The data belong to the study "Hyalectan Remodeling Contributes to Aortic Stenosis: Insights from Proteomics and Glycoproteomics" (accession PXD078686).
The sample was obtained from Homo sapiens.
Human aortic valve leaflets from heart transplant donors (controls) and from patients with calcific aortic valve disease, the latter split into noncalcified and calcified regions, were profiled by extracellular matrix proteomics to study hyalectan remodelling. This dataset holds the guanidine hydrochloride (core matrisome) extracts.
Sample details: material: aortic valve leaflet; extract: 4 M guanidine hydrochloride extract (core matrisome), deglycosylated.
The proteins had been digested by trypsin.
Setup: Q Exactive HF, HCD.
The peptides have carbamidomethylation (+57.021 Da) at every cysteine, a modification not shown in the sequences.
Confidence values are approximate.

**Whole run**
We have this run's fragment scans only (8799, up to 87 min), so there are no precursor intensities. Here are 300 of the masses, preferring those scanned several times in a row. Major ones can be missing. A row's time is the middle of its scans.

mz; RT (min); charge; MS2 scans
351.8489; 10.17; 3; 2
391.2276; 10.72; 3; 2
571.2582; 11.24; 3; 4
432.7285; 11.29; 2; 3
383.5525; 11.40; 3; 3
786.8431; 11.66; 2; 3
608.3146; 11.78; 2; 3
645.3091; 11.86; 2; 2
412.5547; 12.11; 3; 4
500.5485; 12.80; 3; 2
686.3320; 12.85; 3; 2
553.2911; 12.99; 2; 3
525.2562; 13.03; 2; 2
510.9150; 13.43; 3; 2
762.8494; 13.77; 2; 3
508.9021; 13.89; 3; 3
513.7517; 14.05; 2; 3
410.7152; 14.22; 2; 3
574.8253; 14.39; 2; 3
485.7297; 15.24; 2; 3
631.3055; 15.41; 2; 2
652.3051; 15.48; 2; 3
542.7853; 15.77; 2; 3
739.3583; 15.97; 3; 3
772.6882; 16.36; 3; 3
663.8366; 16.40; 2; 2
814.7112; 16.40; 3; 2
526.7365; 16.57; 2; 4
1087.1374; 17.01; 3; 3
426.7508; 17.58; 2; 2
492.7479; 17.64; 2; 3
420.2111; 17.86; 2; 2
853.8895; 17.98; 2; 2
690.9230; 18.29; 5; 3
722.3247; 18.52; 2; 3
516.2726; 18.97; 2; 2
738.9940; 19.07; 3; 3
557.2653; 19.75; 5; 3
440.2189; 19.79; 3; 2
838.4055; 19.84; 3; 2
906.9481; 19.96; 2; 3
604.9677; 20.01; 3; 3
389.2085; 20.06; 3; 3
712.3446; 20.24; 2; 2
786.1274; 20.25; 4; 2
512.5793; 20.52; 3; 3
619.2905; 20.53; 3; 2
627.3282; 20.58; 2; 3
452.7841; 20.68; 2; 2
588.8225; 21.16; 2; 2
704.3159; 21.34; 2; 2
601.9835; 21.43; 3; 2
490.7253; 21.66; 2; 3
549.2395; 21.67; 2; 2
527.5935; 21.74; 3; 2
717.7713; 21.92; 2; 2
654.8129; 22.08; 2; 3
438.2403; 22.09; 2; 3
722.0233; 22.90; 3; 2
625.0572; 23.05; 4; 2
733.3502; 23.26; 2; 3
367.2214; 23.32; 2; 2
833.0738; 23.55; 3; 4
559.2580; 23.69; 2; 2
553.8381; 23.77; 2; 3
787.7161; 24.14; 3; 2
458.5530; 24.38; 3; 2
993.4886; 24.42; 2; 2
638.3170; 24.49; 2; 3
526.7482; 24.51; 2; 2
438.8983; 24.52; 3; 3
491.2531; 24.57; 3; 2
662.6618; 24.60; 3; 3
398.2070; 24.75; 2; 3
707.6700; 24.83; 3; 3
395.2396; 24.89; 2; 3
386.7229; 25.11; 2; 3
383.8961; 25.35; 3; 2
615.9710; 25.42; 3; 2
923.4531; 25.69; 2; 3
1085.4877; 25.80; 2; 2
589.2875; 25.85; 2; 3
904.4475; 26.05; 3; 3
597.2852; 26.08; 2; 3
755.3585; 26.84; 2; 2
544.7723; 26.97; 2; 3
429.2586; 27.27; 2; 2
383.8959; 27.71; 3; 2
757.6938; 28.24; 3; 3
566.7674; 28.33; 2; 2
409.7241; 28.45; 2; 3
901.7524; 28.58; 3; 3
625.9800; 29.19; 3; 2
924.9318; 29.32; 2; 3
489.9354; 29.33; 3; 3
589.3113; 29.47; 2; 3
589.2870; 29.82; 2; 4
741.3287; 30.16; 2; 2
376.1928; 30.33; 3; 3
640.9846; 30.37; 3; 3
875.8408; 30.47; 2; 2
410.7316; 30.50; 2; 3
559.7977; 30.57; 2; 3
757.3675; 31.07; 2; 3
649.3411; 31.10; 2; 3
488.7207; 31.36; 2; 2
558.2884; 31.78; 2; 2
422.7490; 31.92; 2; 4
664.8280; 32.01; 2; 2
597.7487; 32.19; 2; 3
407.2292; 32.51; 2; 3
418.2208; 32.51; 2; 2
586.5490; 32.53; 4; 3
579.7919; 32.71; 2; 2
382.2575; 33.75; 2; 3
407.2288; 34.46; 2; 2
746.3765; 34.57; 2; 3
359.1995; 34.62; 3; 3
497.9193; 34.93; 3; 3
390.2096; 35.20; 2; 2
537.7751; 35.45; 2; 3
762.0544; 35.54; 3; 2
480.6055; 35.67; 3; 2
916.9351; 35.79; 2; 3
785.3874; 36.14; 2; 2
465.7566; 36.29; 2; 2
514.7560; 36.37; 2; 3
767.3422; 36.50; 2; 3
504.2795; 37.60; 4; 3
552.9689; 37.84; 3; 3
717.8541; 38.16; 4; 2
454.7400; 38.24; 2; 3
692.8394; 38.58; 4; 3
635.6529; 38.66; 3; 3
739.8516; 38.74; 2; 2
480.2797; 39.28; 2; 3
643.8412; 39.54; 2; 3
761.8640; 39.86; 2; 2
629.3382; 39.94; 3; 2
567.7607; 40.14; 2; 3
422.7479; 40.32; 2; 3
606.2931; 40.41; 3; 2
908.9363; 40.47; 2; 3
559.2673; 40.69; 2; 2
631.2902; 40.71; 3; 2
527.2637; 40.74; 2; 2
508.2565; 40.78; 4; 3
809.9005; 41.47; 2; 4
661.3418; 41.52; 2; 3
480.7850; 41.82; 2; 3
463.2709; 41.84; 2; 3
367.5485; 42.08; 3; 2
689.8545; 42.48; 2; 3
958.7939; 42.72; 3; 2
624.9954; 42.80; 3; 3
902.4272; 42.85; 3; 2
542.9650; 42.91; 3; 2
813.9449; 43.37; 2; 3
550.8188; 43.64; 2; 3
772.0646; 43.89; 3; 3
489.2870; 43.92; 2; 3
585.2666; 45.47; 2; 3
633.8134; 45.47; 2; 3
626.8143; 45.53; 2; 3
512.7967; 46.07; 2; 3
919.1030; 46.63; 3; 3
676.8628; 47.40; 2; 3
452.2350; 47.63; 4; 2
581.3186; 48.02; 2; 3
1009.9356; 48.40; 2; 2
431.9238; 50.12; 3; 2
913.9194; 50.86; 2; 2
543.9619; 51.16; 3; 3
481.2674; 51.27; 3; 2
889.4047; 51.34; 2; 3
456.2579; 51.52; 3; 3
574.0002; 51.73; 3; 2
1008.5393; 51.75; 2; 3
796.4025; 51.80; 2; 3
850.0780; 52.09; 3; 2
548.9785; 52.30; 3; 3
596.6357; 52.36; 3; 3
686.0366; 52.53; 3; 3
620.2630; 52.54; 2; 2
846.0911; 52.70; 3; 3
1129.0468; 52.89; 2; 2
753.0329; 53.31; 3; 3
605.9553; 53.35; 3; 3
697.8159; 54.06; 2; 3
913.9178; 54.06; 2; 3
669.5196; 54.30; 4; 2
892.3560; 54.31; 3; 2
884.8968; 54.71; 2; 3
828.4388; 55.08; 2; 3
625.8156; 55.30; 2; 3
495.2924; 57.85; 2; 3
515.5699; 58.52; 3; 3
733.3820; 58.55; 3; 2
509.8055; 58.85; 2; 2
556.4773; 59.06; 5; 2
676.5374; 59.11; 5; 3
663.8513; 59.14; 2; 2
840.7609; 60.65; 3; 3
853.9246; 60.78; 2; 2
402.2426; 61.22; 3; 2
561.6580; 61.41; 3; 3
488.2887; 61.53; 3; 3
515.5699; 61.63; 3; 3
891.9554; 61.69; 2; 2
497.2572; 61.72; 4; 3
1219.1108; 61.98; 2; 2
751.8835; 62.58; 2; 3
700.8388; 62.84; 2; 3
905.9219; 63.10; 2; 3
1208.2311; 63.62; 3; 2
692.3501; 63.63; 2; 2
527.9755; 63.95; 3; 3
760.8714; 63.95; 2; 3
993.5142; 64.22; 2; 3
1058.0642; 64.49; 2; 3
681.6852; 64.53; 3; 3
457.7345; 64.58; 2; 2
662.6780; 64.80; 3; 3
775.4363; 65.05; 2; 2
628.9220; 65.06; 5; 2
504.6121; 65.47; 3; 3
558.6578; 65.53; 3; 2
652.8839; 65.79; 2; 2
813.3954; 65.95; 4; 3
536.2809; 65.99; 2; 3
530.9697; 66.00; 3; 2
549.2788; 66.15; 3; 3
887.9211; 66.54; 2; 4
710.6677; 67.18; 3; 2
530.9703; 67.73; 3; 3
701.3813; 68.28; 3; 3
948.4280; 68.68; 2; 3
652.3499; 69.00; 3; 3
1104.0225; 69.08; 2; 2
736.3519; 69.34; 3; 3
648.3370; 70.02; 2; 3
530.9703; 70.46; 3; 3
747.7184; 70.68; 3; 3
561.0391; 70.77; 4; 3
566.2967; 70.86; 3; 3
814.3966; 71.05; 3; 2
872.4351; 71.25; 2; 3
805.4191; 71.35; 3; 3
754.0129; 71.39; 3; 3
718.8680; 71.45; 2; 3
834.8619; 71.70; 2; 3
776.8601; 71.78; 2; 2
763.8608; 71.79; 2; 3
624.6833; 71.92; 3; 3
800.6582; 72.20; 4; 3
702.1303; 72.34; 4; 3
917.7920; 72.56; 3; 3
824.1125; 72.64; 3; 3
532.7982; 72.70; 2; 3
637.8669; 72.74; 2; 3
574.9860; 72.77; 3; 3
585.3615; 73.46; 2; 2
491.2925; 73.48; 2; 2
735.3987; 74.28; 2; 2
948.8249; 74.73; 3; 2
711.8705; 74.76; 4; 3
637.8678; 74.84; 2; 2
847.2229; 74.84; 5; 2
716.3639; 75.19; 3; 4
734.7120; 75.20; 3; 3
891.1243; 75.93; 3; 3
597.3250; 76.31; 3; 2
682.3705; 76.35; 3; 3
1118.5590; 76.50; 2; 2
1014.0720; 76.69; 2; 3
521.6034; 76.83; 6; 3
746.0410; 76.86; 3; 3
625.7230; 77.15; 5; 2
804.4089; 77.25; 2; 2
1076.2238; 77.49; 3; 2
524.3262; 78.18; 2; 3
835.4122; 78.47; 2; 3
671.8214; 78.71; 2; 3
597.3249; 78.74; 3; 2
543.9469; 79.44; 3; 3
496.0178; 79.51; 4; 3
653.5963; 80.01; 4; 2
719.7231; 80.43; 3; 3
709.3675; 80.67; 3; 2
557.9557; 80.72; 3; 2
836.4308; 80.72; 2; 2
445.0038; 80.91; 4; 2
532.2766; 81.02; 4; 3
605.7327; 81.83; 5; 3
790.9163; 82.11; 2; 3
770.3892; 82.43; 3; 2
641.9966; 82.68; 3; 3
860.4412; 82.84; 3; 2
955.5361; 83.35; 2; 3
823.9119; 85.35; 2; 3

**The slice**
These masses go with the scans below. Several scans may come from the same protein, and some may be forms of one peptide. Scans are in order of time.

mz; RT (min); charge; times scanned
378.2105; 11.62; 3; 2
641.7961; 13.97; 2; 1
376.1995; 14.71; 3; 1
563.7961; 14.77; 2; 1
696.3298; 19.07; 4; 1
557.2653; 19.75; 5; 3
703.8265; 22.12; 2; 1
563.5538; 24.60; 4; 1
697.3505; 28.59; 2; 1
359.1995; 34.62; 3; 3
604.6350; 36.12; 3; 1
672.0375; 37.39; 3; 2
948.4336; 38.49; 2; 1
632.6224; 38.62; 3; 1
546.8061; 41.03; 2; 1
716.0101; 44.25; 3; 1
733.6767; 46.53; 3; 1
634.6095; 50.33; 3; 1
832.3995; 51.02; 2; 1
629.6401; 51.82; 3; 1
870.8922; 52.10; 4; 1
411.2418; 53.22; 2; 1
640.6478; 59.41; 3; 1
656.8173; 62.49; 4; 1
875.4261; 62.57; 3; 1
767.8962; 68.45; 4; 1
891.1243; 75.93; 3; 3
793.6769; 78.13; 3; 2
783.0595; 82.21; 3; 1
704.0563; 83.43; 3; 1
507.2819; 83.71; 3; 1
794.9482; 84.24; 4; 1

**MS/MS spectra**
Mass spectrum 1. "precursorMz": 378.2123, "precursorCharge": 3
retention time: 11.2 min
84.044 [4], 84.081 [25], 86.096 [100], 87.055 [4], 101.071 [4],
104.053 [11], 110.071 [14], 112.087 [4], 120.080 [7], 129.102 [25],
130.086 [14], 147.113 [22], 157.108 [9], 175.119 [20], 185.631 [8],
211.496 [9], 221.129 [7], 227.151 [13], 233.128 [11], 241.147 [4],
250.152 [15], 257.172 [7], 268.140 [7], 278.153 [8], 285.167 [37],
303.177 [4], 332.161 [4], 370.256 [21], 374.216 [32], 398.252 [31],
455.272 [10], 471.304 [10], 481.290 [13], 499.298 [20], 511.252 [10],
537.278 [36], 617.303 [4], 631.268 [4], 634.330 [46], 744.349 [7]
Interpretation: RQLTPYAQR
Conf.: 99%
Source protein: Apolipoprotein A-IV (APOA4, P06727)
Marked peaks: 175.119 is y1 | 303.177 is y2 | 374.216 is y3 | 537.278 is y4 | 634.330 is y5 | 285.167 is b2 | 398.252 is b3 | 499.298 is b4 | 250.152 is b4^2 | 157.108 is y1-18 | 617.303 is y5-17 | 268.140 is b2-17 | 481.290 is b4-18 | 241.147 is b4-18^2 | 257.172 is a2 | 370.256 is a3 | 471.304 is a4 | 332.161 is int(PYA) | 84.044 is immonium Q-17 | 86.096 is immonium L/I | 101.071 is immonium Q | 112.087 is immonium R-17

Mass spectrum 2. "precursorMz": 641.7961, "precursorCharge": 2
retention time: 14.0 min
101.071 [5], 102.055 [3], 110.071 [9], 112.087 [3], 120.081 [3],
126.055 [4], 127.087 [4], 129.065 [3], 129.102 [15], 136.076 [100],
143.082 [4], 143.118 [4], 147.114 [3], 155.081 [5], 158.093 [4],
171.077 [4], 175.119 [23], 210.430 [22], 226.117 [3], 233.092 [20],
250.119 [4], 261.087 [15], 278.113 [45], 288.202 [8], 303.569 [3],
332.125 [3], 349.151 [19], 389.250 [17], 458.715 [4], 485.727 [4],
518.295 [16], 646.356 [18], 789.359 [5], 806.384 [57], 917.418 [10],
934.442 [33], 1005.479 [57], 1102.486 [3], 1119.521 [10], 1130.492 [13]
Interpretation: YNAQCQETIR
Conf.: 99%
Source protein: Midkine (MDK, P21741)
Marked peaks: 175.119 is y1 | 288.202 is y2 | 389.250 is y3 | 518.295 is y4 | 646.356 is y5 | 806.384 is y6 | 934.442 is y7 | 1005.479 is y8 | 1119.521 is y9 | 278.113 is b2 | 349.151 is b3 | 158.093 is y1-17 | 789.359 is y6-17 | 917.418 is y7-17 | 458.715 is y7-18^2 | 1102.486 is y9-17 | 261.087 is b2-17 | 332.125 is b3-17 | 250.119 is a2 | 101.071 is immonium Q | 102.055 is immonium E | 112.087 is immonium R-17 | 136.076 is immonium Y

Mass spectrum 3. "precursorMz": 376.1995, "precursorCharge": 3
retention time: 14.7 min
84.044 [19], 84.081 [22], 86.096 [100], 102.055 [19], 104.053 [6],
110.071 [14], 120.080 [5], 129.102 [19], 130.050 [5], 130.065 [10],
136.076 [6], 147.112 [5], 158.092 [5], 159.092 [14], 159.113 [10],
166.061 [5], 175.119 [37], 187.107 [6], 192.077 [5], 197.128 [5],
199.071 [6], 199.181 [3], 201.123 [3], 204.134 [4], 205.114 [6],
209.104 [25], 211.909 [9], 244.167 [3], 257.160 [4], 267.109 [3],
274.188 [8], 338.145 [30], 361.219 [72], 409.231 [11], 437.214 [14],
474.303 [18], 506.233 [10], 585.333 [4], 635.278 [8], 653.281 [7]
Interpretation: AHEVSEISVR
Conf.: 99%
Source protein: Glycophorin-A (GYPA, P02724)
Marked peaks: 175.119 is y1 | 274.188 is y2 | 361.219 is y3 | 474.303 is y4 | 209.104 is b2 | 338.145 is b3 | 437.214 is b4 | 158.092 is y1-17 | 257.160 is y2-17 | 585.333 is y5-18 | 506.233 is b5-18 | 635.278 is b6-18 | 159.113 is int(VS-28) | 187.107 is int(VS) | 201.123 is int(IS) | 267.109 is int(HE) | 84.044 is immonium E-18 | 86.096 is immonium L/I | 102.055 is immonium E | 110.071 is immonium H

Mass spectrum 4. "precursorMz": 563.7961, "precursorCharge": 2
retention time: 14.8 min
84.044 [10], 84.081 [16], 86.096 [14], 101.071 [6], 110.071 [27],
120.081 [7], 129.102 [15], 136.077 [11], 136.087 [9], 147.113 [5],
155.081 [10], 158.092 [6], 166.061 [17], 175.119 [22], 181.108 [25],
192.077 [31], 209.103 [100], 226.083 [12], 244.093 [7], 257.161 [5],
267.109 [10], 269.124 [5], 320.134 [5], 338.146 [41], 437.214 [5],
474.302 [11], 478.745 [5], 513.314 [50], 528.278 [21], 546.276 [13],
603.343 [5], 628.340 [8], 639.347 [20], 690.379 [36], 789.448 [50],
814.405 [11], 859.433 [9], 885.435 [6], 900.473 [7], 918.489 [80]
Same neutral mass as scan 3, at another charge and at about the same time. Shared peaks include that scan's b2, b3, b4, y1 and y4.
Interpretation: AHEVSEISVR
Conf.: 99%
Source protein: Glycophorin-A (GYPA, P02724)
Marked peaks: 175.119 is y1 | 474.302 is y4 | 603.343 is y5 | 690.379 is y6 | 789.448 is y7 | 918.489 is y8 | 528.278 is y9^2 | 209.103 is b2 | 338.146 is b3 | 437.214 is b4 | 158.092 is y1-17 | 257.161 is y2-17 | 900.473 is y8-18 | 320.134 is b3-18 | 181.108 is a2 | 267.109 is int(HE) | 84.044 is immonium E-18 | 86.096 is immonium L/I | 110.071 is immonium H

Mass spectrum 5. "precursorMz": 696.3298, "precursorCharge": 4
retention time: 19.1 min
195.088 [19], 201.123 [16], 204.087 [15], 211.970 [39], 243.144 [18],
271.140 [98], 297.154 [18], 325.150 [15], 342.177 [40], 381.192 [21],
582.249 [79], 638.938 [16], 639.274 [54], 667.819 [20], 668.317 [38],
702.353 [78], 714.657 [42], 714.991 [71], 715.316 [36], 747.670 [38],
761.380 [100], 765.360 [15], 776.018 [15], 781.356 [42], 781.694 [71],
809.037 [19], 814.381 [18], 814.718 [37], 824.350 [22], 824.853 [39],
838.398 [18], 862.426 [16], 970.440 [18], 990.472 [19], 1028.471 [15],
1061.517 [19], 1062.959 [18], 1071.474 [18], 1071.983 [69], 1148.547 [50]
Interpretation: GNVAVTVSGHTCQHWSAQTPHTHNR
Conf.: 90%
Source protein: Plasminogen (PLG, P00747)
Marked peaks: 761.380 is y6 | 381.192 is y6^2 | 862.426 is y7 | 990.472 is y8 | 1061.517 is y9 | 1148.547 is y10 | 667.819 is y11^2 | 1071.474 is y18^2 | 714.657 is y18^3 | 747.670 is y19^3 | 781.356 is y20^3 | 814.381 is y21^3 | 271.140 is b3 | 342.177 is b4 | 1062.959 is y18-17^2 | 325.150 is b4-17 | 243.144 is a3 | 195.088 is int(GH) | 201.123 is int(VT) | 714.991 is y18^3+i | 781.694 is y20^3+i | 814.718 is y21^3+i

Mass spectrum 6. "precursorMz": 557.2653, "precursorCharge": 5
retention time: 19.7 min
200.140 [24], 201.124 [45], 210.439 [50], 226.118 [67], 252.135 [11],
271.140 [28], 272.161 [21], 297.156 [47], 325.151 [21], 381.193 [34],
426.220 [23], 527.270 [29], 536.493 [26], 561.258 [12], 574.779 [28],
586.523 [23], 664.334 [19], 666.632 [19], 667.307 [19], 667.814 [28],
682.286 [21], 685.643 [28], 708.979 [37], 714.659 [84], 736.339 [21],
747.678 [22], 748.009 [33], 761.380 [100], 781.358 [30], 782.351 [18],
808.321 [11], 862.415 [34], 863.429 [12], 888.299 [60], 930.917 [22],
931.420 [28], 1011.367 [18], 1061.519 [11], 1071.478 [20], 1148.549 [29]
Same neutral mass as scan 5, at another charge. Shared peaks include that scan's y7, y9, y10, y11^2, y18^2, y18^3, y19^3 and y20^3.
Interpretation: GNVAVTVSGHTCQHWSAQTPHTHNR
Conf.: 99%
Source protein: Plasminogen (PLG, P00747)
Marked peaks: 426.220 is y3 | 527.270 is y4 | 664.334 is y5 | 761.380 is y6 | 381.193 is y6^2 | 862.415 is y7 | 1061.519 is y9 | 1148.549 is y10 | 574.779 is y10^2 | 667.814 is y11^2 | 736.339 is y12^2 | 930.917 is y15^2 | 666.632 is y16^3 | 685.643 is y17^3 | 1071.478 is y18^2 | 714.659 is y18^3 | 747.678 is y19^3 | 781.358 is y20^3 | 271.140 is b3 | 325.151 is b4-17 | 201.124 is int(VT) | 272.161 is int(AVT) | 748.009 is y19^3+i | 931.420 is y15^2+i

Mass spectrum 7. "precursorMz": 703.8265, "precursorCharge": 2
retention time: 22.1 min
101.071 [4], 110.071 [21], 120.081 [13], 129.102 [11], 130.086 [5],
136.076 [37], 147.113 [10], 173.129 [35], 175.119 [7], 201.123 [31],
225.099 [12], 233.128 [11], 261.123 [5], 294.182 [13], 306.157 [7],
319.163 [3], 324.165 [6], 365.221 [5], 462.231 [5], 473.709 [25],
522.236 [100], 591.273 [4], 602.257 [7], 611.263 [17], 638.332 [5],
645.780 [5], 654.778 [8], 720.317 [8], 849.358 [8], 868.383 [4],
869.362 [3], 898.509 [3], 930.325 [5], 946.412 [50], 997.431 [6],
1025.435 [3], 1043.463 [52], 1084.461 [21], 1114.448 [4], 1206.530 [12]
Interpretation: TVYPPEEETGER
Conf.: 99%
Source protein: Glycophorin-A (GYPA, P02724)
Marked peaks: 175.119 is y1 | 462.231 is y4 | 591.273 is y5 | 720.317 is y6 | 849.358 is y7 | 946.412 is y8 | 473.709 is y8^2 | 1043.463 is y9 | 522.236 is y9^2 | 1206.530 is y10 | 201.123 is b2 | 173.129 is a2 | 233.128 is int(YP-28) | 261.123 is int(YP) | 136.076 is immonium Y

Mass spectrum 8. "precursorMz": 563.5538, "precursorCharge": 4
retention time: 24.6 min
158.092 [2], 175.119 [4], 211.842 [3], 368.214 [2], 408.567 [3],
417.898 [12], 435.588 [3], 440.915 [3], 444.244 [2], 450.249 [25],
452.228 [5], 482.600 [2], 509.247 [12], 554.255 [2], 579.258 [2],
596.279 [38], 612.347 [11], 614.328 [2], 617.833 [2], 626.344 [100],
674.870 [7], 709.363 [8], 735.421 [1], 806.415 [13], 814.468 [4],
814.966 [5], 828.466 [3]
Interpretation: FNSPLDKTNSLIWTTRTTR
Conf.: 60%
Other candidates: other 40%
Source protein: Cation channel sperm-associated auxiliary subunit gamma (CATSPERG, Q6ZRH7), if the peptide is right
Marked peaks: 175.119 is y1 | 735.421 is y6 | 368.214 is y6^2 | 674.870 is y11^2 | 450.249 is y11^3 | 452.228 is b8^2 | 509.247 is b9^2 | 158.092 is y1-17

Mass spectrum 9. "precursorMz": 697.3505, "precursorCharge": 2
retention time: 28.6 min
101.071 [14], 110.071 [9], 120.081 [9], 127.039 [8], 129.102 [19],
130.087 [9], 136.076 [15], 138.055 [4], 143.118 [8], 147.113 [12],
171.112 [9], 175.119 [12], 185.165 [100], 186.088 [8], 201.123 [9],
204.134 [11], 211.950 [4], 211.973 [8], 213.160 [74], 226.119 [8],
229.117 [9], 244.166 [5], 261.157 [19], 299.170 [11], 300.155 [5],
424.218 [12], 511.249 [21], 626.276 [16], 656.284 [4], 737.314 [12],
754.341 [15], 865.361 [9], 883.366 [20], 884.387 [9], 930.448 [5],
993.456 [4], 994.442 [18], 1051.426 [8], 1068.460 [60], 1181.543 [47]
Interpretation: IVLGQEQDSYGGK
Conf.: 99%
Source protein: Serum amyloid P-component (APCS, P02743)
Marked peaks: 147.113 is y1 | 204.134 is y2 | 261.157 is y3 | 424.218 is y4 | 511.249 is y5 | 626.276 is y6 | 754.341 is y7 | 1068.460 is y10 | 1181.543 is y11 | 213.160 is b2 | 129.102 is y1-18 | 130.087 is y1-17 | 737.314 is y7-17 | 865.361 is y8-18 | 1051.426 is y10-17 | 185.165 is a2 | 143.118 is int(LG-28) | 171.112 is int(LG) | 186.088 is int(GQ) | 299.170 is int(LGQ) | 101.071 is immonium Q | 136.076 is immonium Y

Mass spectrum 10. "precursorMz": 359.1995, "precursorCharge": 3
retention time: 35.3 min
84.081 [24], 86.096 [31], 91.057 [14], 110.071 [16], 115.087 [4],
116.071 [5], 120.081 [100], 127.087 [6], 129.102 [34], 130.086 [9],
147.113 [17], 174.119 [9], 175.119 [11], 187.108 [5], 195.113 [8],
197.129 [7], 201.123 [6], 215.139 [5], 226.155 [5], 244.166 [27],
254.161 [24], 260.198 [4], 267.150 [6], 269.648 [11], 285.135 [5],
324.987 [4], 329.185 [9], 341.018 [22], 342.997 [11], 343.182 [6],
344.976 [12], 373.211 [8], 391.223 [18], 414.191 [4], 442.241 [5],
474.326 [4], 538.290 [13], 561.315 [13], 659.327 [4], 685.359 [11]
Interpretation: RPHFFFPK
Conf.: 99%
Source protein: Clusterin (CLU, P10909)
Marked peaks: 147.113 is y1 | 244.166 is y2 | 254.161 is b2 | 391.223 is b3 | 538.290 is b4 | 269.648 is b4^2 | 685.359 is b5 | 343.182 is b5^2 | 129.102 is y1-18 | 130.086 is y1-17 | 226.155 is y2-18 | 373.211 is b3-18 | 187.108 is b3-18^2 | 285.135 is int(HF) | 84.081 is immonium K-17 | 110.071 is immonium H | 120.081 is immonium F

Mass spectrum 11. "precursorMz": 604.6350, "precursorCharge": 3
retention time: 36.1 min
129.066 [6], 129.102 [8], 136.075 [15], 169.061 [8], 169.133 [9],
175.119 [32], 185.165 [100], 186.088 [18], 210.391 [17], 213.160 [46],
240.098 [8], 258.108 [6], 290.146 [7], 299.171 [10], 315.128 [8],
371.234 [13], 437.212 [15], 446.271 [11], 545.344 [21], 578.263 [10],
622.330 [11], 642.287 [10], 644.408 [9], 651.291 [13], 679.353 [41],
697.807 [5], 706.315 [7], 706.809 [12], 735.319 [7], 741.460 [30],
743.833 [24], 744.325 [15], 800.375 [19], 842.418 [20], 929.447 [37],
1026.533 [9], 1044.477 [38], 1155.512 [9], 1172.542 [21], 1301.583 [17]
Against scan 9, this peptide measures about 418.20 Da heavier. Recurring here: scan 9's b2. Moved by the same mass: scan 9's y2 to 622.330 (y5 here), y3 to 679.353 (y6 here), y4 to 842.418 (y7 here), y5 to 929.447 (y8 here), y6 to 1044.477 (y9 here).
Interpretation: IVLGQEQDSYGGKFDR
Conf.: 99%
Source protein: Serum amyloid P-component (APCS, P02743)
Marked peaks: 175.119 is y1 | 290.146 is y2 | 437.212 is y3 | 622.330 is y5 | 679.353 is y6 | 842.418 is y7 | 929.447 is y8 | 1044.477 is y9 | 1172.542 is y10 | 1301.583 is y11 | 651.291 is y11^2 | 743.833 is y13^2 | 800.375 is y14^2 | 213.160 is b2 | 1155.512 is y10-17 | 578.263 is y10-17^2 | 642.287 is y11-18^2 | 706.315 is y12-18^2 | 706.809 is y12-17^2 | 735.319 is y13-17^2 | 185.165 is a2 | 186.088 is int(GQ) | 240.098 is int(QE-18) | 258.108 is int(QE) | 299.171 is int(LGQ) | 315.128 is int(GQE) | 136.075 is immonium Y

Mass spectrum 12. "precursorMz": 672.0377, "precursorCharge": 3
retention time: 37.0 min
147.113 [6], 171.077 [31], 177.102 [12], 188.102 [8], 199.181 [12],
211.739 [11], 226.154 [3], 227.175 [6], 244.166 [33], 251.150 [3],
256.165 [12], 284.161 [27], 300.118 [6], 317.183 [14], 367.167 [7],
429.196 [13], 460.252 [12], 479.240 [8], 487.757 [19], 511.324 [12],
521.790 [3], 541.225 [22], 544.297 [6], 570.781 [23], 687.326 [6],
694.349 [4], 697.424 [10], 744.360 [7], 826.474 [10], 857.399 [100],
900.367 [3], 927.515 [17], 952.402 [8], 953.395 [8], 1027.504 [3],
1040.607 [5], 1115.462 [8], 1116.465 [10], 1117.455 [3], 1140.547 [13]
Interpretation: KLHIN(+0.98)HNNLTESVGPLPK as its M+2 isotope
Conf.: 35%
Other candidates: KLHINHN(+0.98)NLTESVGPLPK as its M+2 isotope 30%; KLHINHNN(+0.98)LTESVGPLPK as its M+2 isotope 20%
Source protein: Lumican (LUM, P51884)
Marked peaks for the leading candidate: 147.113 is y1 | 244.166 is y2 | 511.324 is y5 | 256.165 is y5^2 | 697.424 is y7 | 826.474 is y8 | 927.515 is y9 | 1040.607 is y10 | 226.154 is y2-18

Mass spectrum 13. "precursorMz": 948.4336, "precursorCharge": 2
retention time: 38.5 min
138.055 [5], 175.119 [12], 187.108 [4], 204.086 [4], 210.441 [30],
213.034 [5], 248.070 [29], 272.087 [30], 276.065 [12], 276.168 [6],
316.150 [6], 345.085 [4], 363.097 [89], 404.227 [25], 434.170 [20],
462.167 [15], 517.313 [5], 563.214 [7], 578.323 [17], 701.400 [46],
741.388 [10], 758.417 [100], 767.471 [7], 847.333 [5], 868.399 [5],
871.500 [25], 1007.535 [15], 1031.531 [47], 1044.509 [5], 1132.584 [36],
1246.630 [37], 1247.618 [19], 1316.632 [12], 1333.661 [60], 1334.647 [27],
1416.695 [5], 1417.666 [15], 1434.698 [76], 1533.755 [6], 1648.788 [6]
Interpretation: SCDVTSNTCLGPSIQTR
Conf.: 99%
Source protein: Thrombospondin-2 (THBS2, P35442)
Marked peaks: 175.119 is y1 | 276.168 is y2 | 404.227 is y3 | 517.313 is y4 | 701.400 is y6 | 758.417 is y7 | 871.500 is y8 | 1031.531 is y9 | 1132.584 is y10 | 1246.630 is y11 | 1333.661 is y12 | 1434.698 is y13 | 1533.755 is y14 | 1648.788 is y15 | 248.070 is b2 | 363.097 is b3 | 462.167 is b4 | 563.214 is b5 | 741.388 is y7-17 | 1316.632 is y12-17 | 1416.695 is y13-18 | 1417.666 is y13-17 | 345.085 is b3-18 | 847.333 is b8-18 | 434.170 is a4 | 276.065 is int(CD) | 316.150 is int(DVT)

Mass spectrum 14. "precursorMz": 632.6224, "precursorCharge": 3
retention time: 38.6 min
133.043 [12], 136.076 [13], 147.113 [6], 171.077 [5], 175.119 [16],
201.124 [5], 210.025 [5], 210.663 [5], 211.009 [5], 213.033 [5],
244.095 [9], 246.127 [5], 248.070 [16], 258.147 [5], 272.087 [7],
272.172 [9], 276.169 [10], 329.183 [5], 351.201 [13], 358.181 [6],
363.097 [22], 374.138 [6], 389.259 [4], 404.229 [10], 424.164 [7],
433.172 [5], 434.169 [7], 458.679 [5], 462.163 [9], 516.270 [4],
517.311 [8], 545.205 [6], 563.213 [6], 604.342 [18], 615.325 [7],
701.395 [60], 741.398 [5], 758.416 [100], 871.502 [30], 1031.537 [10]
Same neutral mass as scan 13, at another charge and at about the same time. The peaks in common include scan 13's y1, y2, y3, y4, y6, y7, y8 and y9.
Interpretation: SCDVTSNTCLGPSIQTR
Conf.: 99%
Source protein: Thrombospondin-2 (THBS2, P35442)
Marked peaks: 175.119 is y1 | 276.169 is y2 | 404.229 is y3 | 517.311 is y4 | 604.342 is y5 | 701.395 is y6 | 351.201 is y6^2 | 758.416 is y7 | 871.502 is y8 | 1031.537 is y9 | 516.270 is y9^2 | 248.070 is b2 | 363.097 is b3 | 462.163 is b4 | 563.213 is b5 | 545.205 is b5-18 | 434.169 is a4 | 201.124 is int(VT) | 329.183 is int(SIQ) | 133.043 is immonium C(cam)

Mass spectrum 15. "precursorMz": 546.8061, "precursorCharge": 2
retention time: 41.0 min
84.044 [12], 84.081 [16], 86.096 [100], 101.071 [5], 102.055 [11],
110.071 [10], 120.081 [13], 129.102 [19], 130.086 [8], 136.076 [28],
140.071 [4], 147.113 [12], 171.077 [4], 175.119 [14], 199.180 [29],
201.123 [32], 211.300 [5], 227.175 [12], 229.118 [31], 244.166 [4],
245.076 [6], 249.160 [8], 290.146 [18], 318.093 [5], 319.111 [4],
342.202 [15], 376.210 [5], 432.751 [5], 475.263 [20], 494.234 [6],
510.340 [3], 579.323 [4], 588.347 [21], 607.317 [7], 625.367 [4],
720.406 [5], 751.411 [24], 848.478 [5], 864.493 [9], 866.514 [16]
Interpretation: DLLYIGKDR
Conf.: 99%
Source protein: Complement factor B (CFB, P00751)
Marked peaks: 175.119 is y1 | 290.146 is y2 | 475.263 is y4 | 588.347 is y5 | 751.411 is y6 | 376.210 is y6^2 | 864.493 is y7 | 432.751 is y7^2 | 229.118 is b2 | 342.202 is b3 | 201.123 is a2 | 199.180 is int(LL-28) | 227.175 is int(LL) | 84.081 is immonium K-17 | 86.096 is immonium L/I | 136.076 is immonium Y

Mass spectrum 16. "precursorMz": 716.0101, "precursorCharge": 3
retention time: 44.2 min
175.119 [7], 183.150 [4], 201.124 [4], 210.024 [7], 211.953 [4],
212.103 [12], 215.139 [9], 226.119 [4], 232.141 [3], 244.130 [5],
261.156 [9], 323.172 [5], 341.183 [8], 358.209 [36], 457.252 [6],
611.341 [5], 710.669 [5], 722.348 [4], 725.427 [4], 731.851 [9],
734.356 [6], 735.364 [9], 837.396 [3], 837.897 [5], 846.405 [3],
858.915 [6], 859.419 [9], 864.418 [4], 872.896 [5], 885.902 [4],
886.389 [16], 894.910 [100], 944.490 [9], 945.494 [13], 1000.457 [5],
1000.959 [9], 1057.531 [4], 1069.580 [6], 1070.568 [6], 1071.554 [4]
Interpretation: NPDRELRPWCFTTDPNK
Conf.: 90%
Source protein: Plasminogen (PLG, P00747)
Marked peaks: 261.156 is y2 | 358.209 is y3 | 212.103 is b2 | 837.396 is b13^2 | 894.910 is b14^2 | 1000.457 is b16^2 | 244.130 is y2-17 | 341.183 is y3-17 | 885.902 is b14-18^2 | 886.389 is b14-17^2 | 837.897 is b13^2+i | 1000.959 is b16^2+i

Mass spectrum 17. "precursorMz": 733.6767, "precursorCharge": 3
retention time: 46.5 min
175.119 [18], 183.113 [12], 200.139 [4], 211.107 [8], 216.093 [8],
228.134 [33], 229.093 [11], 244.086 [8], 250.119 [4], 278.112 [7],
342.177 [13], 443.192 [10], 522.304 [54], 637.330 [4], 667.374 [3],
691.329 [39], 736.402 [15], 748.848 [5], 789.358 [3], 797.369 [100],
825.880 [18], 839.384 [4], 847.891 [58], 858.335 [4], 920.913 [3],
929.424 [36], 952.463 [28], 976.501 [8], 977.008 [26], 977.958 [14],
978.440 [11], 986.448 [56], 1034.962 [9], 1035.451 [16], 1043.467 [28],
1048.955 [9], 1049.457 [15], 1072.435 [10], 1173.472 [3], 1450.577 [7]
Interpretation: INNYTPDMNREDVDYAIR
Conf.: 99%
Source protein: Macrophage metalloelastase (MMP12, P39900)
Marked peaks: 175.119 is y1 | 522.304 is y4 | 637.330 is y5 | 736.402 is y6 | 691.329 is y11^2 | 748.848 is y12^2 | 797.369 is y13^2 | 847.891 is y14^2 | 929.424 is y15^2 | 986.448 is y16^2 | 1043.467 is y17^2 | 228.134 is b2 | 342.177 is b3 | 839.384 is y14-17^2 | 920.913 is y15-17^2 | 1034.962 is y17-17^2 | 211.107 is b2-17 | 200.139 is a2 | 229.093 is int(NN) | 250.119 is int(NY-28) | 278.112 is int(NY)

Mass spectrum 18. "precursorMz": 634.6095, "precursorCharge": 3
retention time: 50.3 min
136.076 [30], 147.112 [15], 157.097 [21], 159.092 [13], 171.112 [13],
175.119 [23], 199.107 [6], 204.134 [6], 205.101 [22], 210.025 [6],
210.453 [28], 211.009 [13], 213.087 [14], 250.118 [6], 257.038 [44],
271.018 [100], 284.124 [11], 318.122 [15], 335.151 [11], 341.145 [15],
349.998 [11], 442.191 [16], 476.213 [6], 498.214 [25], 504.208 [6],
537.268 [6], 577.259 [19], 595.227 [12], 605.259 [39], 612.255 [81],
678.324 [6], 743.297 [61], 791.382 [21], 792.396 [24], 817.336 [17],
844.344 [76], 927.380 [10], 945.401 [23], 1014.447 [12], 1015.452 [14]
Interpretation: TPENYPN(+0.98)AGLTMNYCR
Conf.: 95%
Source protein: Plasminogen (PLG, P00747)
Marked peaks: 175.119 is y1 | 335.151 is y2 | 498.214 is y3 | 612.255 is y4 | 743.297 is y5 | 844.344 is y6 | 1014.447 is y8 | 199.107 is b2 | 442.191 is b4 | 605.259 is b5 | 817.336 is b7 | 945.401 is b9 | 318.122 is y2-17 | 595.227 is y4-17 | 927.380 is b9-18 | 171.112 is a2 | 577.259 is a5 | 213.087 is int(PN(+0.98)) | 284.124 is int(PN(+0.98)A) | 341.145 is int(PEN) | 504.208 is int(PENY) | 136.076 is immonium Y | 1015.452 is y8+i

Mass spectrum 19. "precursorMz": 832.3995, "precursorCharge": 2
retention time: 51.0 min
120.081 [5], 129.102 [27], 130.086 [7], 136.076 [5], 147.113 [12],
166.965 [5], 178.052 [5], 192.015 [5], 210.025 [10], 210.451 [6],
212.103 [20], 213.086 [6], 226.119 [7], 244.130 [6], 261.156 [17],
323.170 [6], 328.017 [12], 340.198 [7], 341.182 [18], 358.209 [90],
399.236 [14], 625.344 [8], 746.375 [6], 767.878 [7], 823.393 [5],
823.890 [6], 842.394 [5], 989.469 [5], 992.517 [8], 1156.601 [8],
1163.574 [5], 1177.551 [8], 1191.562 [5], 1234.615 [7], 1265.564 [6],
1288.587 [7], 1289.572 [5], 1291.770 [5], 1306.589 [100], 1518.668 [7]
Interpretation: ELRPWCFTTDPNK
Conf.: 99%
Source protein: Plasminogen (PLG, P00747)
Marked peaks: 147.113 is y1 | 261.156 is y2 | 358.209 is y3 | 1265.564 is y10 | 767.878 is y12^2 | 399.236 is b3 | 842.394 is b6 | 989.469 is b7 | 1191.562 is b9 | 1306.589 is b10 | 129.102 is y1-18 | 130.086 is y1-17 | 244.130 is y2-17 | 340.198 is y3-18 | 341.182 is y3-17 | 1288.587 is b10-18 | 1289.572 is b10-17 | 1163.574 is a9 | 823.393 is parent-18^2 | 823.890 is parent-17^2 | 212.103 is int(PN) | 213.086 is int(DP) | 120.081 is immonium F

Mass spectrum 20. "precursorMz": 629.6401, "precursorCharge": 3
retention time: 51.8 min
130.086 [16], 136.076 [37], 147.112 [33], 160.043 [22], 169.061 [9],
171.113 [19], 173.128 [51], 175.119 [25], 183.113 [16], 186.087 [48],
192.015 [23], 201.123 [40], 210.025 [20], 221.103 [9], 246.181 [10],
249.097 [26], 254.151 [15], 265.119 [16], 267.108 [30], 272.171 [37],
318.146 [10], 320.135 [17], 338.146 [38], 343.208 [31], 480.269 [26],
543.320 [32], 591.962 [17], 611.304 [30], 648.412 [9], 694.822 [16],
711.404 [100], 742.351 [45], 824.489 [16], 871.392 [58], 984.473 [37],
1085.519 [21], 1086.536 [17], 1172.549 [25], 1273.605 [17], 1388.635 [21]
Interpretation: VTGQLDTSTLEMMHAPR
Conf.: 99%
Source protein: Macrophage metalloelastase (MMP12, P39900)
Marked peaks: 175.119 is y1 | 272.171 is y2 | 343.208 is y3 | 480.269 is y4 | 611.304 is y5 | 742.351 is y6 | 871.392 is y7 | 984.473 is y8 | 1085.519 is y9 | 1172.549 is y10 | 1273.605 is y11 | 1388.635 is y12 | 694.822 is y12^2 | 201.123 is b2 | 183.113 is b2-18 | 173.128 is a2 | 186.087 is int(GQ)

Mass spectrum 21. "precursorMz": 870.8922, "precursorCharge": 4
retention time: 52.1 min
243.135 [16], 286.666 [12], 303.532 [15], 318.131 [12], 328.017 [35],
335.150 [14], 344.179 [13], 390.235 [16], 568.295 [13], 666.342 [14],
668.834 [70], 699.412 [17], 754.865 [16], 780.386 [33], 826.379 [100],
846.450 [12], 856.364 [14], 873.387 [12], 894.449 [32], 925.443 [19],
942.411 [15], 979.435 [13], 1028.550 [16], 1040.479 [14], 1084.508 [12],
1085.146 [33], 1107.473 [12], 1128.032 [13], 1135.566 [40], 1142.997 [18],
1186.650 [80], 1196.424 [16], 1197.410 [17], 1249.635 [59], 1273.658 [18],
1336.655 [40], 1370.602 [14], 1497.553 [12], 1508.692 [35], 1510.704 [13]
Interpretation: VQSTELCAGHLAGGTDSCQGDSGGPLVCFEKDK
Conf.: 90%
Source protein: Plasminogen (PLG, P00747)
Marked peaks: 390.235 is y3 | 666.342 is y5 | 826.379 is y6 | 925.443 is y7 | 1135.566 is y9 | 568.295 is y9^2 | 1249.635 is y11 | 1336.655 is y12 | 668.834 is y12^2 | 1508.692 is y14 | 754.865 is y14^2 | 942.411 is y17^2 | 1107.473 is y21^2 | 1142.997 is y22^2 | 979.435 is y28^3 | 1085.146 is y31^3 | 243.135 is int(EL) | 318.131 is int(STE) | 344.179 is int(TEL)

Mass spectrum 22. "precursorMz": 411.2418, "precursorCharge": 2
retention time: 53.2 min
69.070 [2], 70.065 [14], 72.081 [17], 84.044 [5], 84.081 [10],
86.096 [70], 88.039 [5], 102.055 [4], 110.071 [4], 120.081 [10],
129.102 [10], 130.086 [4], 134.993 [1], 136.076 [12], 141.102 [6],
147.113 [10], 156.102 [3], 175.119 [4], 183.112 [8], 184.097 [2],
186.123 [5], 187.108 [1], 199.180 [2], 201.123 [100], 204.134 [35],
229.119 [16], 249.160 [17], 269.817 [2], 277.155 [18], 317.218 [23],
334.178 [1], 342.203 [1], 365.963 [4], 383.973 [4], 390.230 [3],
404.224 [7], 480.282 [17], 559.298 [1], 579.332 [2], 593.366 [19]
Against scan 15, the neutral mass is about 271.13 Da lighter. Shared peaks include that scan's b2 and b3. Moved by the same mass: that scan's y4 to 204.134 (y2 here), y5 to 317.218 (y3 here), y6 to 480.282 (y4 here), y7 to 593.366 (y5 here).
Interpretation: DLLYIGK
Conf.: 99%
Source protein: Complement factor B (CFB, P00751)
Marked peaks: 147.113 is y1 | 204.134 is y2 | 317.218 is y3 | 480.282 is y4 | 593.366 is y5 | 229.119 is b2 | 342.203 is b3 | 129.102 is y1-18 | 130.086 is y1-17 | 186.123 is y2-18 | 187.108 is y2-17 | 88.039 is a1 | 201.123 is a2 | 249.160 is int(LY-28) | 277.155 is int(LY) | 334.178 is int(YIG) | 84.081 is immonium K-17 | 86.096 is immonium L/I | 136.076 is immonium Y

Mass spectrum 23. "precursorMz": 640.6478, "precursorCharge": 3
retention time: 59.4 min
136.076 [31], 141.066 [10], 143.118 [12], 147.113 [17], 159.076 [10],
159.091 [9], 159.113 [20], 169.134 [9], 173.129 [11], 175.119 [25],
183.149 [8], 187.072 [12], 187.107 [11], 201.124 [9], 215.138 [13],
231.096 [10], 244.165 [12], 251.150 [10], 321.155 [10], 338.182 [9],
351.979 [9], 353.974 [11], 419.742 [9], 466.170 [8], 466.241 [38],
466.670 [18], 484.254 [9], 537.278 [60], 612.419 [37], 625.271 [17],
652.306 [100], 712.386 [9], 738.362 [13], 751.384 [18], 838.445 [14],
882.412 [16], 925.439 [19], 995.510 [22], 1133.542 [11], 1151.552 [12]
Interpretation: ADGMLHISGLSSVDAGAYR
Conf.: 99%
Source protein: Matrix-remodeling-associated protein 5 (MXRA5, Q9NR99)
Marked peaks: 175.119 is y1 | 338.182 is y2 | 466.241 is y4 | 537.278 is y5 | 652.306 is y6 | 925.439 is y9 | 187.072 is b2 | 625.271 is b6 | 738.362 is b7 | 882.412 is b9 | 321.155 is y2-17 | 1151.552 is b12-18 | 159.076 is a2 | 159.113 is int(SV-28) | 173.129 is int(IS-28) | 187.107 is int(SV) | 201.124 is int(IS) | 251.150 is int(LH) | 136.076 is immonium Y

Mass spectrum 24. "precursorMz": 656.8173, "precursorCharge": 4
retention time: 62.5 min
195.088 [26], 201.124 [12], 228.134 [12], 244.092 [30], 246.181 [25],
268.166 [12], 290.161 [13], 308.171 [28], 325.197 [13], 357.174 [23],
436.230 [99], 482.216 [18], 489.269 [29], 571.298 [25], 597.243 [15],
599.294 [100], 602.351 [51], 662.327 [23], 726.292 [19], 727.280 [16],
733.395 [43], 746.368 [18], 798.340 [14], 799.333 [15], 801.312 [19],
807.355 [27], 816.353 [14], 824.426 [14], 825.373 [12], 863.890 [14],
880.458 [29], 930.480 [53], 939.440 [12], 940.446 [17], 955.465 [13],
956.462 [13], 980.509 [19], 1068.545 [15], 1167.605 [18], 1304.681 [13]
Interpretation: HGIQYFNN(+0.98)NTQHSSLFMLNEVK as its M+2 isotope
Conf.: 40%
Other candidates: HGIQYFN(+0.98)NNTQHSSLFMLNEVK as its M+2 isotope 20%; HGIQYFNNN(+0.98)TQHSSLFMLNEVK as its M+2 isotope 20%; other 20%
Source protein: Kininogen-1 (KNG1, P01042), if the peptide is right
Marked peaks for the leading candidate: 246.181 is y2 | 489.269 is y4 | 602.351 is y5 | 733.395 is y6 | 880.458 is y7 | 1167.605 is y10 | 1304.681 is y11 | 824.426 is y14^2 | 195.088 is b2 | 308.171 is b3 | 436.230 is b4 | 599.294 is b5 | 746.368 is b6 | 290.161 is b3-18 | 571.298 is a5 | 201.124 is int(SL) | 228.134 is int(LN) | 244.092 is int(NE)

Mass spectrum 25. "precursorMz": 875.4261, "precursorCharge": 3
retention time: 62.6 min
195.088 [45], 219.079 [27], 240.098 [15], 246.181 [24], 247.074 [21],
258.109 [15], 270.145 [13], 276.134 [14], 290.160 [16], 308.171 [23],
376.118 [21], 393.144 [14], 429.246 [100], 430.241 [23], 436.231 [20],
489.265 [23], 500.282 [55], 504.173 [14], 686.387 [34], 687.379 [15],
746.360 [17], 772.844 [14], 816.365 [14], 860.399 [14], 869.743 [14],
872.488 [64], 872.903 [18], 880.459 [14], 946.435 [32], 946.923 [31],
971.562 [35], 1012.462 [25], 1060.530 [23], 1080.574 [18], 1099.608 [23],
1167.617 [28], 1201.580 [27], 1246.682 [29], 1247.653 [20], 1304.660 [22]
Interpretation: HGIQYFNNNTQHSSLFMLNEVK as its M+3 isotope
Conf.: 90%
Source protein: Kininogen-1 (KNG1, P01042)
Marked peaks: 246.181 is y2 | 489.265 is y4 | 880.459 is y7 | 1080.574 is y9 | 1167.617 is y10 | 1304.660 is y11 | 195.088 is b2 | 308.171 is b3 | 436.231 is b4 | 746.360 is b6 | 860.399 is b7 | 290.160 is b3-18

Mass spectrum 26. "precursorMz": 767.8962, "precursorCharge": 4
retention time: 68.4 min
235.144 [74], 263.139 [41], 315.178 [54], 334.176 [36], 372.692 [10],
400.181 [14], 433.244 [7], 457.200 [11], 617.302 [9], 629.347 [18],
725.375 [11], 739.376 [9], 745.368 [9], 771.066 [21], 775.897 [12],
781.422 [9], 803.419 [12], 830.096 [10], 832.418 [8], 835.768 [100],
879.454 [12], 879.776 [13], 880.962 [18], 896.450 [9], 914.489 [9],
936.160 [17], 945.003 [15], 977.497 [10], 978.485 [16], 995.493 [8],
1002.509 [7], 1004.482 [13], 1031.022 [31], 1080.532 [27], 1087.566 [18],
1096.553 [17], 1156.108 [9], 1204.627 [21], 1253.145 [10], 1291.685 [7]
Interpretation: YVAVMPPHIGDQPLTGAYTVTLDGRGPSR
Conf.: 99%
Source protein: Flavin reductase (NADPH) (BLVRB, P30043)
Marked peaks: 629.347 is y6 | 315.178 is y6^2 | 372.692 is y7^2 | 725.375 is y14^2 | 775.897 is y15^2 | 880.962 is y17^2 | 945.003 is y18^2 | 1002.509 is y19^2 | 1031.022 is y20^2 | 1087.566 is y21^2 | 1156.108 is y22^2 | 771.066 is y22^3 | 1204.627 is y23^2 | 803.419 is y23^3 | 1253.145 is y24^2 | 835.768 is y24^3 | 879.454 is y25^3 | 936.160 is y27^3 | 263.139 is b2 | 334.176 is b3 | 433.244 is b4 | 235.144 is a2 | 617.302 is int(PPHIGD)

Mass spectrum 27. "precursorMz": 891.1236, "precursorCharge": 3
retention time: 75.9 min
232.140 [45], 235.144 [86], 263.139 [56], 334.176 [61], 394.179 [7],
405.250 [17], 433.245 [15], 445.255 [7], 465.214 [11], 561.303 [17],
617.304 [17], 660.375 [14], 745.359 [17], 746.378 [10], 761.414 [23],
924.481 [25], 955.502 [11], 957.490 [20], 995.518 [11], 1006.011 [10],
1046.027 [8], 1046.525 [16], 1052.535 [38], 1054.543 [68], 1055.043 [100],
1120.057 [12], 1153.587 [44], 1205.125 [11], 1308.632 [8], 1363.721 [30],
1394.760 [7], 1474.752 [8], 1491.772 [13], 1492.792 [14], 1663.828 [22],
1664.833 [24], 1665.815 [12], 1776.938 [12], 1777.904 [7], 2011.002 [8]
Against scan 26, the neutral mass is about 397.21 Da lighter. Recurring here: that scan's b2, b3 and b4. Moved by the same mass, divided by the ion's charge: scan 26's y6 to 232.140 (y2 here), y22^2 to 957.490 (y18^2 here), y23^2 to 1006.011 (y19^2 here), y24^2 to 1054.543 (y20^2 here).
Interpretation: YVAVMPPHIGDQPLTGAYTVTLDGR
Conf.: 99%
Source protein: Flavin reductase (NADPH) (BLVRB, P30043)
Marked peaks: 232.140 is y2 | 561.303 is y5 | 660.375 is y6 | 761.414 is y7 | 924.481 is y8 | 995.518 is y9 | 1052.535 is y10 | 1153.587 is y11 | 1363.721 is y13 | 1491.772 is y14 | 1663.828 is y16 | 1776.938 is y17 | 957.490 is y18^2 | 2011.002 is y19 | 1006.011 is y19^2 | 1054.543 is y20^2 | 1120.057 is y21^2 | 1205.125 is y23^2 | 263.139 is b2 | 334.176 is b3 | 433.245 is b4 | 1308.632 is b12 | 1474.752 is y14-17 | 1046.027 is y20-17^2 | 235.144 is a2 | 405.250 is a4 | 445.255 is int(PPHI) | 617.304 is int(PPHIGD) | 1046.525 is y20-17^2+i | 1055.043 is y20^2+i | 1664.833 is y16+i

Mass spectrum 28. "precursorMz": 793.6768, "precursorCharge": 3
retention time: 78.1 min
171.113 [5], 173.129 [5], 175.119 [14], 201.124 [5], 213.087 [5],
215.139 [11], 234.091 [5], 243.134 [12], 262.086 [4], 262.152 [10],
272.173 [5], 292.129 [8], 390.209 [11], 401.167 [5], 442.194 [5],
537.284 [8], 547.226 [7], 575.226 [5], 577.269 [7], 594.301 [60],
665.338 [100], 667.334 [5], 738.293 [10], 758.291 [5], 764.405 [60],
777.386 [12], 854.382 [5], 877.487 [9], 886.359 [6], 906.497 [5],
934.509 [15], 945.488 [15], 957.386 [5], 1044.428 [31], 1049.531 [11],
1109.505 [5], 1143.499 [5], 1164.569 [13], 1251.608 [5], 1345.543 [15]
Interpretation: no reliable match

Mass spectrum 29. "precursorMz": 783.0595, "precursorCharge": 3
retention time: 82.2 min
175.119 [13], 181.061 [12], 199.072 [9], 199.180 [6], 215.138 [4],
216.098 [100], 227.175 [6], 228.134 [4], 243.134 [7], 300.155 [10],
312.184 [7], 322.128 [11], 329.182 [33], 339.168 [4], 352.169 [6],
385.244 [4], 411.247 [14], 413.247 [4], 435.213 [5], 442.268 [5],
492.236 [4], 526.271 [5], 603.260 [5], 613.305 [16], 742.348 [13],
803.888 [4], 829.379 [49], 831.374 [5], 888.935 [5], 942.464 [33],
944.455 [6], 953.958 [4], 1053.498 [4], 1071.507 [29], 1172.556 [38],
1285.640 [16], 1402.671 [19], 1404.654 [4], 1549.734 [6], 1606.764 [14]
Interpretation: no reliable match

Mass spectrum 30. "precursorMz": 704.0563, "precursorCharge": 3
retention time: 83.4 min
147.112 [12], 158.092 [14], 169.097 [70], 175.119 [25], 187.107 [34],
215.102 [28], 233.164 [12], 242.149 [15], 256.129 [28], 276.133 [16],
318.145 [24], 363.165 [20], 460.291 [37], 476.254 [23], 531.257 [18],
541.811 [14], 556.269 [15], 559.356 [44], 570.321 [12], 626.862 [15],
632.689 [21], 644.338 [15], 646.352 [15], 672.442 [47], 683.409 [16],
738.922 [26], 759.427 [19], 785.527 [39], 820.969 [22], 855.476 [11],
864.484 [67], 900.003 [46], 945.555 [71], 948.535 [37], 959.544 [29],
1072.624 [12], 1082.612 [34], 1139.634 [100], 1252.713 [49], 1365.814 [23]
Interpretation: VDPASFQLLGHCLLVTLAR
Conf.: 99%
Source protein: Hemoglobin subunit theta-1 (HBQ1, P09105) (or a close relative)
Marked peaks: 175.119 is y1 | 460.291 is y4 | 559.356 is y5 | 672.442 is y6 | 785.527 is y7 | 945.555 is y8 | 1082.612 is y9 | 541.811 is y9^2 | 1139.634 is y10 | 570.321 is y10^2 | 1252.713 is y11 | 626.862 is y11^2 | 1365.814 is y12 | 683.409 is y12^2 | 820.969 is y14^2 | 864.484 is y15^2 | 900.003 is y16^2 | 948.535 is y17^2 | 632.689 is y17^3 | 215.102 is b2 | 158.092 is y1-17 | 738.922 is y13-17^2 | 855.476 is y15-18^2 | 187.107 is a2 | 169.097 is int(PA) | 242.149 is int(QL) | 256.129 is int(PAS) | 276.133 is int(FQ) | 363.165 is int(SFQ) | 476.254 is int(SFQL) | 531.257 is int(PASFQ) | 644.338 is int(PASFQL)

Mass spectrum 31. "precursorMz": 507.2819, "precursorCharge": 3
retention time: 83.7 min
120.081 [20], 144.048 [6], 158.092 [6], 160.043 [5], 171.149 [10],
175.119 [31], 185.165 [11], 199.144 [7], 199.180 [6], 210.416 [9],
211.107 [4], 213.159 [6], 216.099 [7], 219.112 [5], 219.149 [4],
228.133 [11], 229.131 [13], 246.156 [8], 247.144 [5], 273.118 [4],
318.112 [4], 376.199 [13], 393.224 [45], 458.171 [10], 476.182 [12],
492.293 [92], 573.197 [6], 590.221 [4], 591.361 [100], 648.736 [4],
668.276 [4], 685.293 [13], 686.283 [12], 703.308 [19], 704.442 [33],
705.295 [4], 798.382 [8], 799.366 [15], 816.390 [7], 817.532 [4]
Interpretation: INTGMADILVVFAR
Conf.: 99%
Source protein: Macrophage metalloelastase (MMP12, P39900)
Marked peaks: 175.119 is y1 | 246.156 is y2 | 393.224 is y3 | 492.293 is y4 | 591.361 is y5 | 704.442 is y6 | 817.532 is y7 | 228.133 is b2 | 703.308 is b7 | 816.390 is b8 | 158.092 is y1-17 | 229.131 is y2-17 | 376.199 is y3-17 | 211.107 is b2-17 | 685.293 is b7-18 | 686.283 is b7-17 | 798.382 is b8-18 | 799.366 is b8-17 | 171.149 is int(VV-28) | 185.165 is int(LV-28) | 199.144 is int(VV) | 213.159 is int(LV) | 216.099 is int(NT) | 219.112 is int(FA) | 219.149 is int(VF-28) | 247.144 is int(VF) | 273.118 is int(NTG) | 318.112 is int(MAD) | 120.081 is immonium F

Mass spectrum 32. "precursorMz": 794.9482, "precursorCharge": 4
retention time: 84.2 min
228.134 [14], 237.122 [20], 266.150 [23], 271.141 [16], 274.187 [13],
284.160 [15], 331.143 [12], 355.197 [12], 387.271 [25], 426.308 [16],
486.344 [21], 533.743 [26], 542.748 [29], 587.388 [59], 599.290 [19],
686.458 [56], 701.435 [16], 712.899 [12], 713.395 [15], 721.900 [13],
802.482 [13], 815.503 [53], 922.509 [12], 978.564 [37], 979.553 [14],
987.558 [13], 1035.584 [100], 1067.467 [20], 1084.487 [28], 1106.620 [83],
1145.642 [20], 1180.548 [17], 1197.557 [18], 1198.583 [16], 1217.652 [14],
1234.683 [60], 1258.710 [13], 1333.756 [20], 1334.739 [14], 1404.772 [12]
Interpretation: KIAIFGATGQTGLTTLAQAVQAGYEVTVLVR
Conf.: 99%
Source protein: Flavin reductase (NADPH) (BLVRB, P30043)
Marked peaks: 274.187 is y2 | 387.271 is y3 | 486.344 is y4 | 587.388 is y5 | 686.458 is y6 | 815.503 is y7 | 978.564 is y8 | 1035.584 is y9 | 1106.620 is y10 | 1234.683 is y11 | 1333.756 is y12 | 1404.772 is y13 | 426.308 is b4 | 701.435 is b7 | 802.482 is b8 | 987.558 is b10 | 1145.642 is b12 | 1258.710 is b13 | 922.509 is b19^2 | 1217.652 is y11-17 | 721.900 is b15-18^2 | 228.134 is int(VQ) | 271.141 is int(AQA)

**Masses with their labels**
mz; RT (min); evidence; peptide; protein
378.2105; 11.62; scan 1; RQLTPYAQR; APOA4
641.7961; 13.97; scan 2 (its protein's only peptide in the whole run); YNAQCQETIR; MDK (rests on one peptide)
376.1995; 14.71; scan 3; AHEVSEISVR; GYPA
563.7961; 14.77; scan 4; AHEVSEISVR; GYPA
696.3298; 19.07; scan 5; GNVAVTVSGHTCQHWSAQTPHTHNR; PLG
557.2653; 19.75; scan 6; GNVAVTVSGHTCQHWSAQTPHTHNR; PLG
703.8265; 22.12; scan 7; TVYPPEEETGER; GYPA
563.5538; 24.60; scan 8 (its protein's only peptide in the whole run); FNSPLDKTNSLIWTTRTTR (uncertain); CATSPERG, if the peptide is right (rests on one peptide)
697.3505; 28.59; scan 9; IVLGQEQDSYGGK; APCS
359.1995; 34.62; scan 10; RPHFFFPK; CLU
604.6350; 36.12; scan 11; IVLGQEQDSYGGKFDR; APCS
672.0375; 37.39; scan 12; KLHIN(+0.98)HNNLTESVGPLPK as its M+2 isotope (uncertain); LUM
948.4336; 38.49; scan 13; SCDVTSNTCLGPSIQTR; THBS2
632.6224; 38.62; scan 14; SCDVTSNTCLGPSIQTR; THBS2
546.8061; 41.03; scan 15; DLLYIGKDR; CFB
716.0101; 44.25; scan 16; NPDRELRPWCFTTDPNK; PLG
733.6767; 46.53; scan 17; INNYTPDMNREDVDYAIR; MMP12
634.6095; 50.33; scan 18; TPENYPN(+0.98)AGLTMNYCR; PLG
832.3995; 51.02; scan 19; ELRPWCFTTDPNK; PLG
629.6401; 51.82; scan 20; VTGQLDTSTLEMMHAPR; MMP12
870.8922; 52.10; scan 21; VQSTELCAGHLAGGTDSCQGDSGGPLVCFEKDK; PLG
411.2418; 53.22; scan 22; DLLYIGK; CFB
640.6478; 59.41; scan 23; ADGMLHISGLSSVDAGAYR; MXRA5
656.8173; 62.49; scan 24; HGIQYFNN(+0.98)NTQHSSLFMLNEVK as its M+2 isotope (only a guess); KNG1, if the peptide is right
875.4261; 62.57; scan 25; HGIQYFNNNTQHSSLFMLNEVK as its M+3 isotope; KNG1
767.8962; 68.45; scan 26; YVAVMPPHIGDQPLTGAYTVTLDGRGPSR; BLVRB
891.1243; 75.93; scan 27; YVAVMPPHIGDQPLTGAYTVTLDGR; BLVRB
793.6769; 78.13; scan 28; no label; -
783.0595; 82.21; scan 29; no label; -
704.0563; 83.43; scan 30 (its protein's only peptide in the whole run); VDPASFQLLGHCLLVTLAR; HBQ1 (or a close relative) (rests on one peptide)
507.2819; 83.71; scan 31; INTGMADILVVFAR; MMP12
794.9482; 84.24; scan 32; KIAIFGATGQTGLTTLAQAVQAGYEVTVLVR; BLVRB

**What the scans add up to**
- Scans 3, 4 and 7: 2 peptides of Glycophorin-A (GYPA, P02724). These scans cover residues 59-80 of its 150 residues.
- Scans 5, 6, 16, 18, 19 and 21: 5 peptides of Plasminogen (PLG, P00747). These scans cover residues 236-252, 285-309, 412-427 and 739-771 of its 810 residues.
- Scans 9 and 11: 2 peptides of Serum amyloid P-component (APCS, P02743). These scans cover residues 150-165 of its 223 residues.
- Scans 15 and 22: 2 peptides of Complement factor B (CFB, P00751). These scans cover residues 407-415 of its 764 residues.
- Scans 17, 20 and 31: 3 peptides of Macrophage metalloelastase (MMP12, P39900). These scans cover residues 75-91, 118-135 and 152-165 of its 470 residues.
- Scans 26, 27 and 32: 3 peptides of Flavin reductase (NADPH) (BLVRB, P30043). These scans cover residues 5-35 and 146-174 of its 206 residues.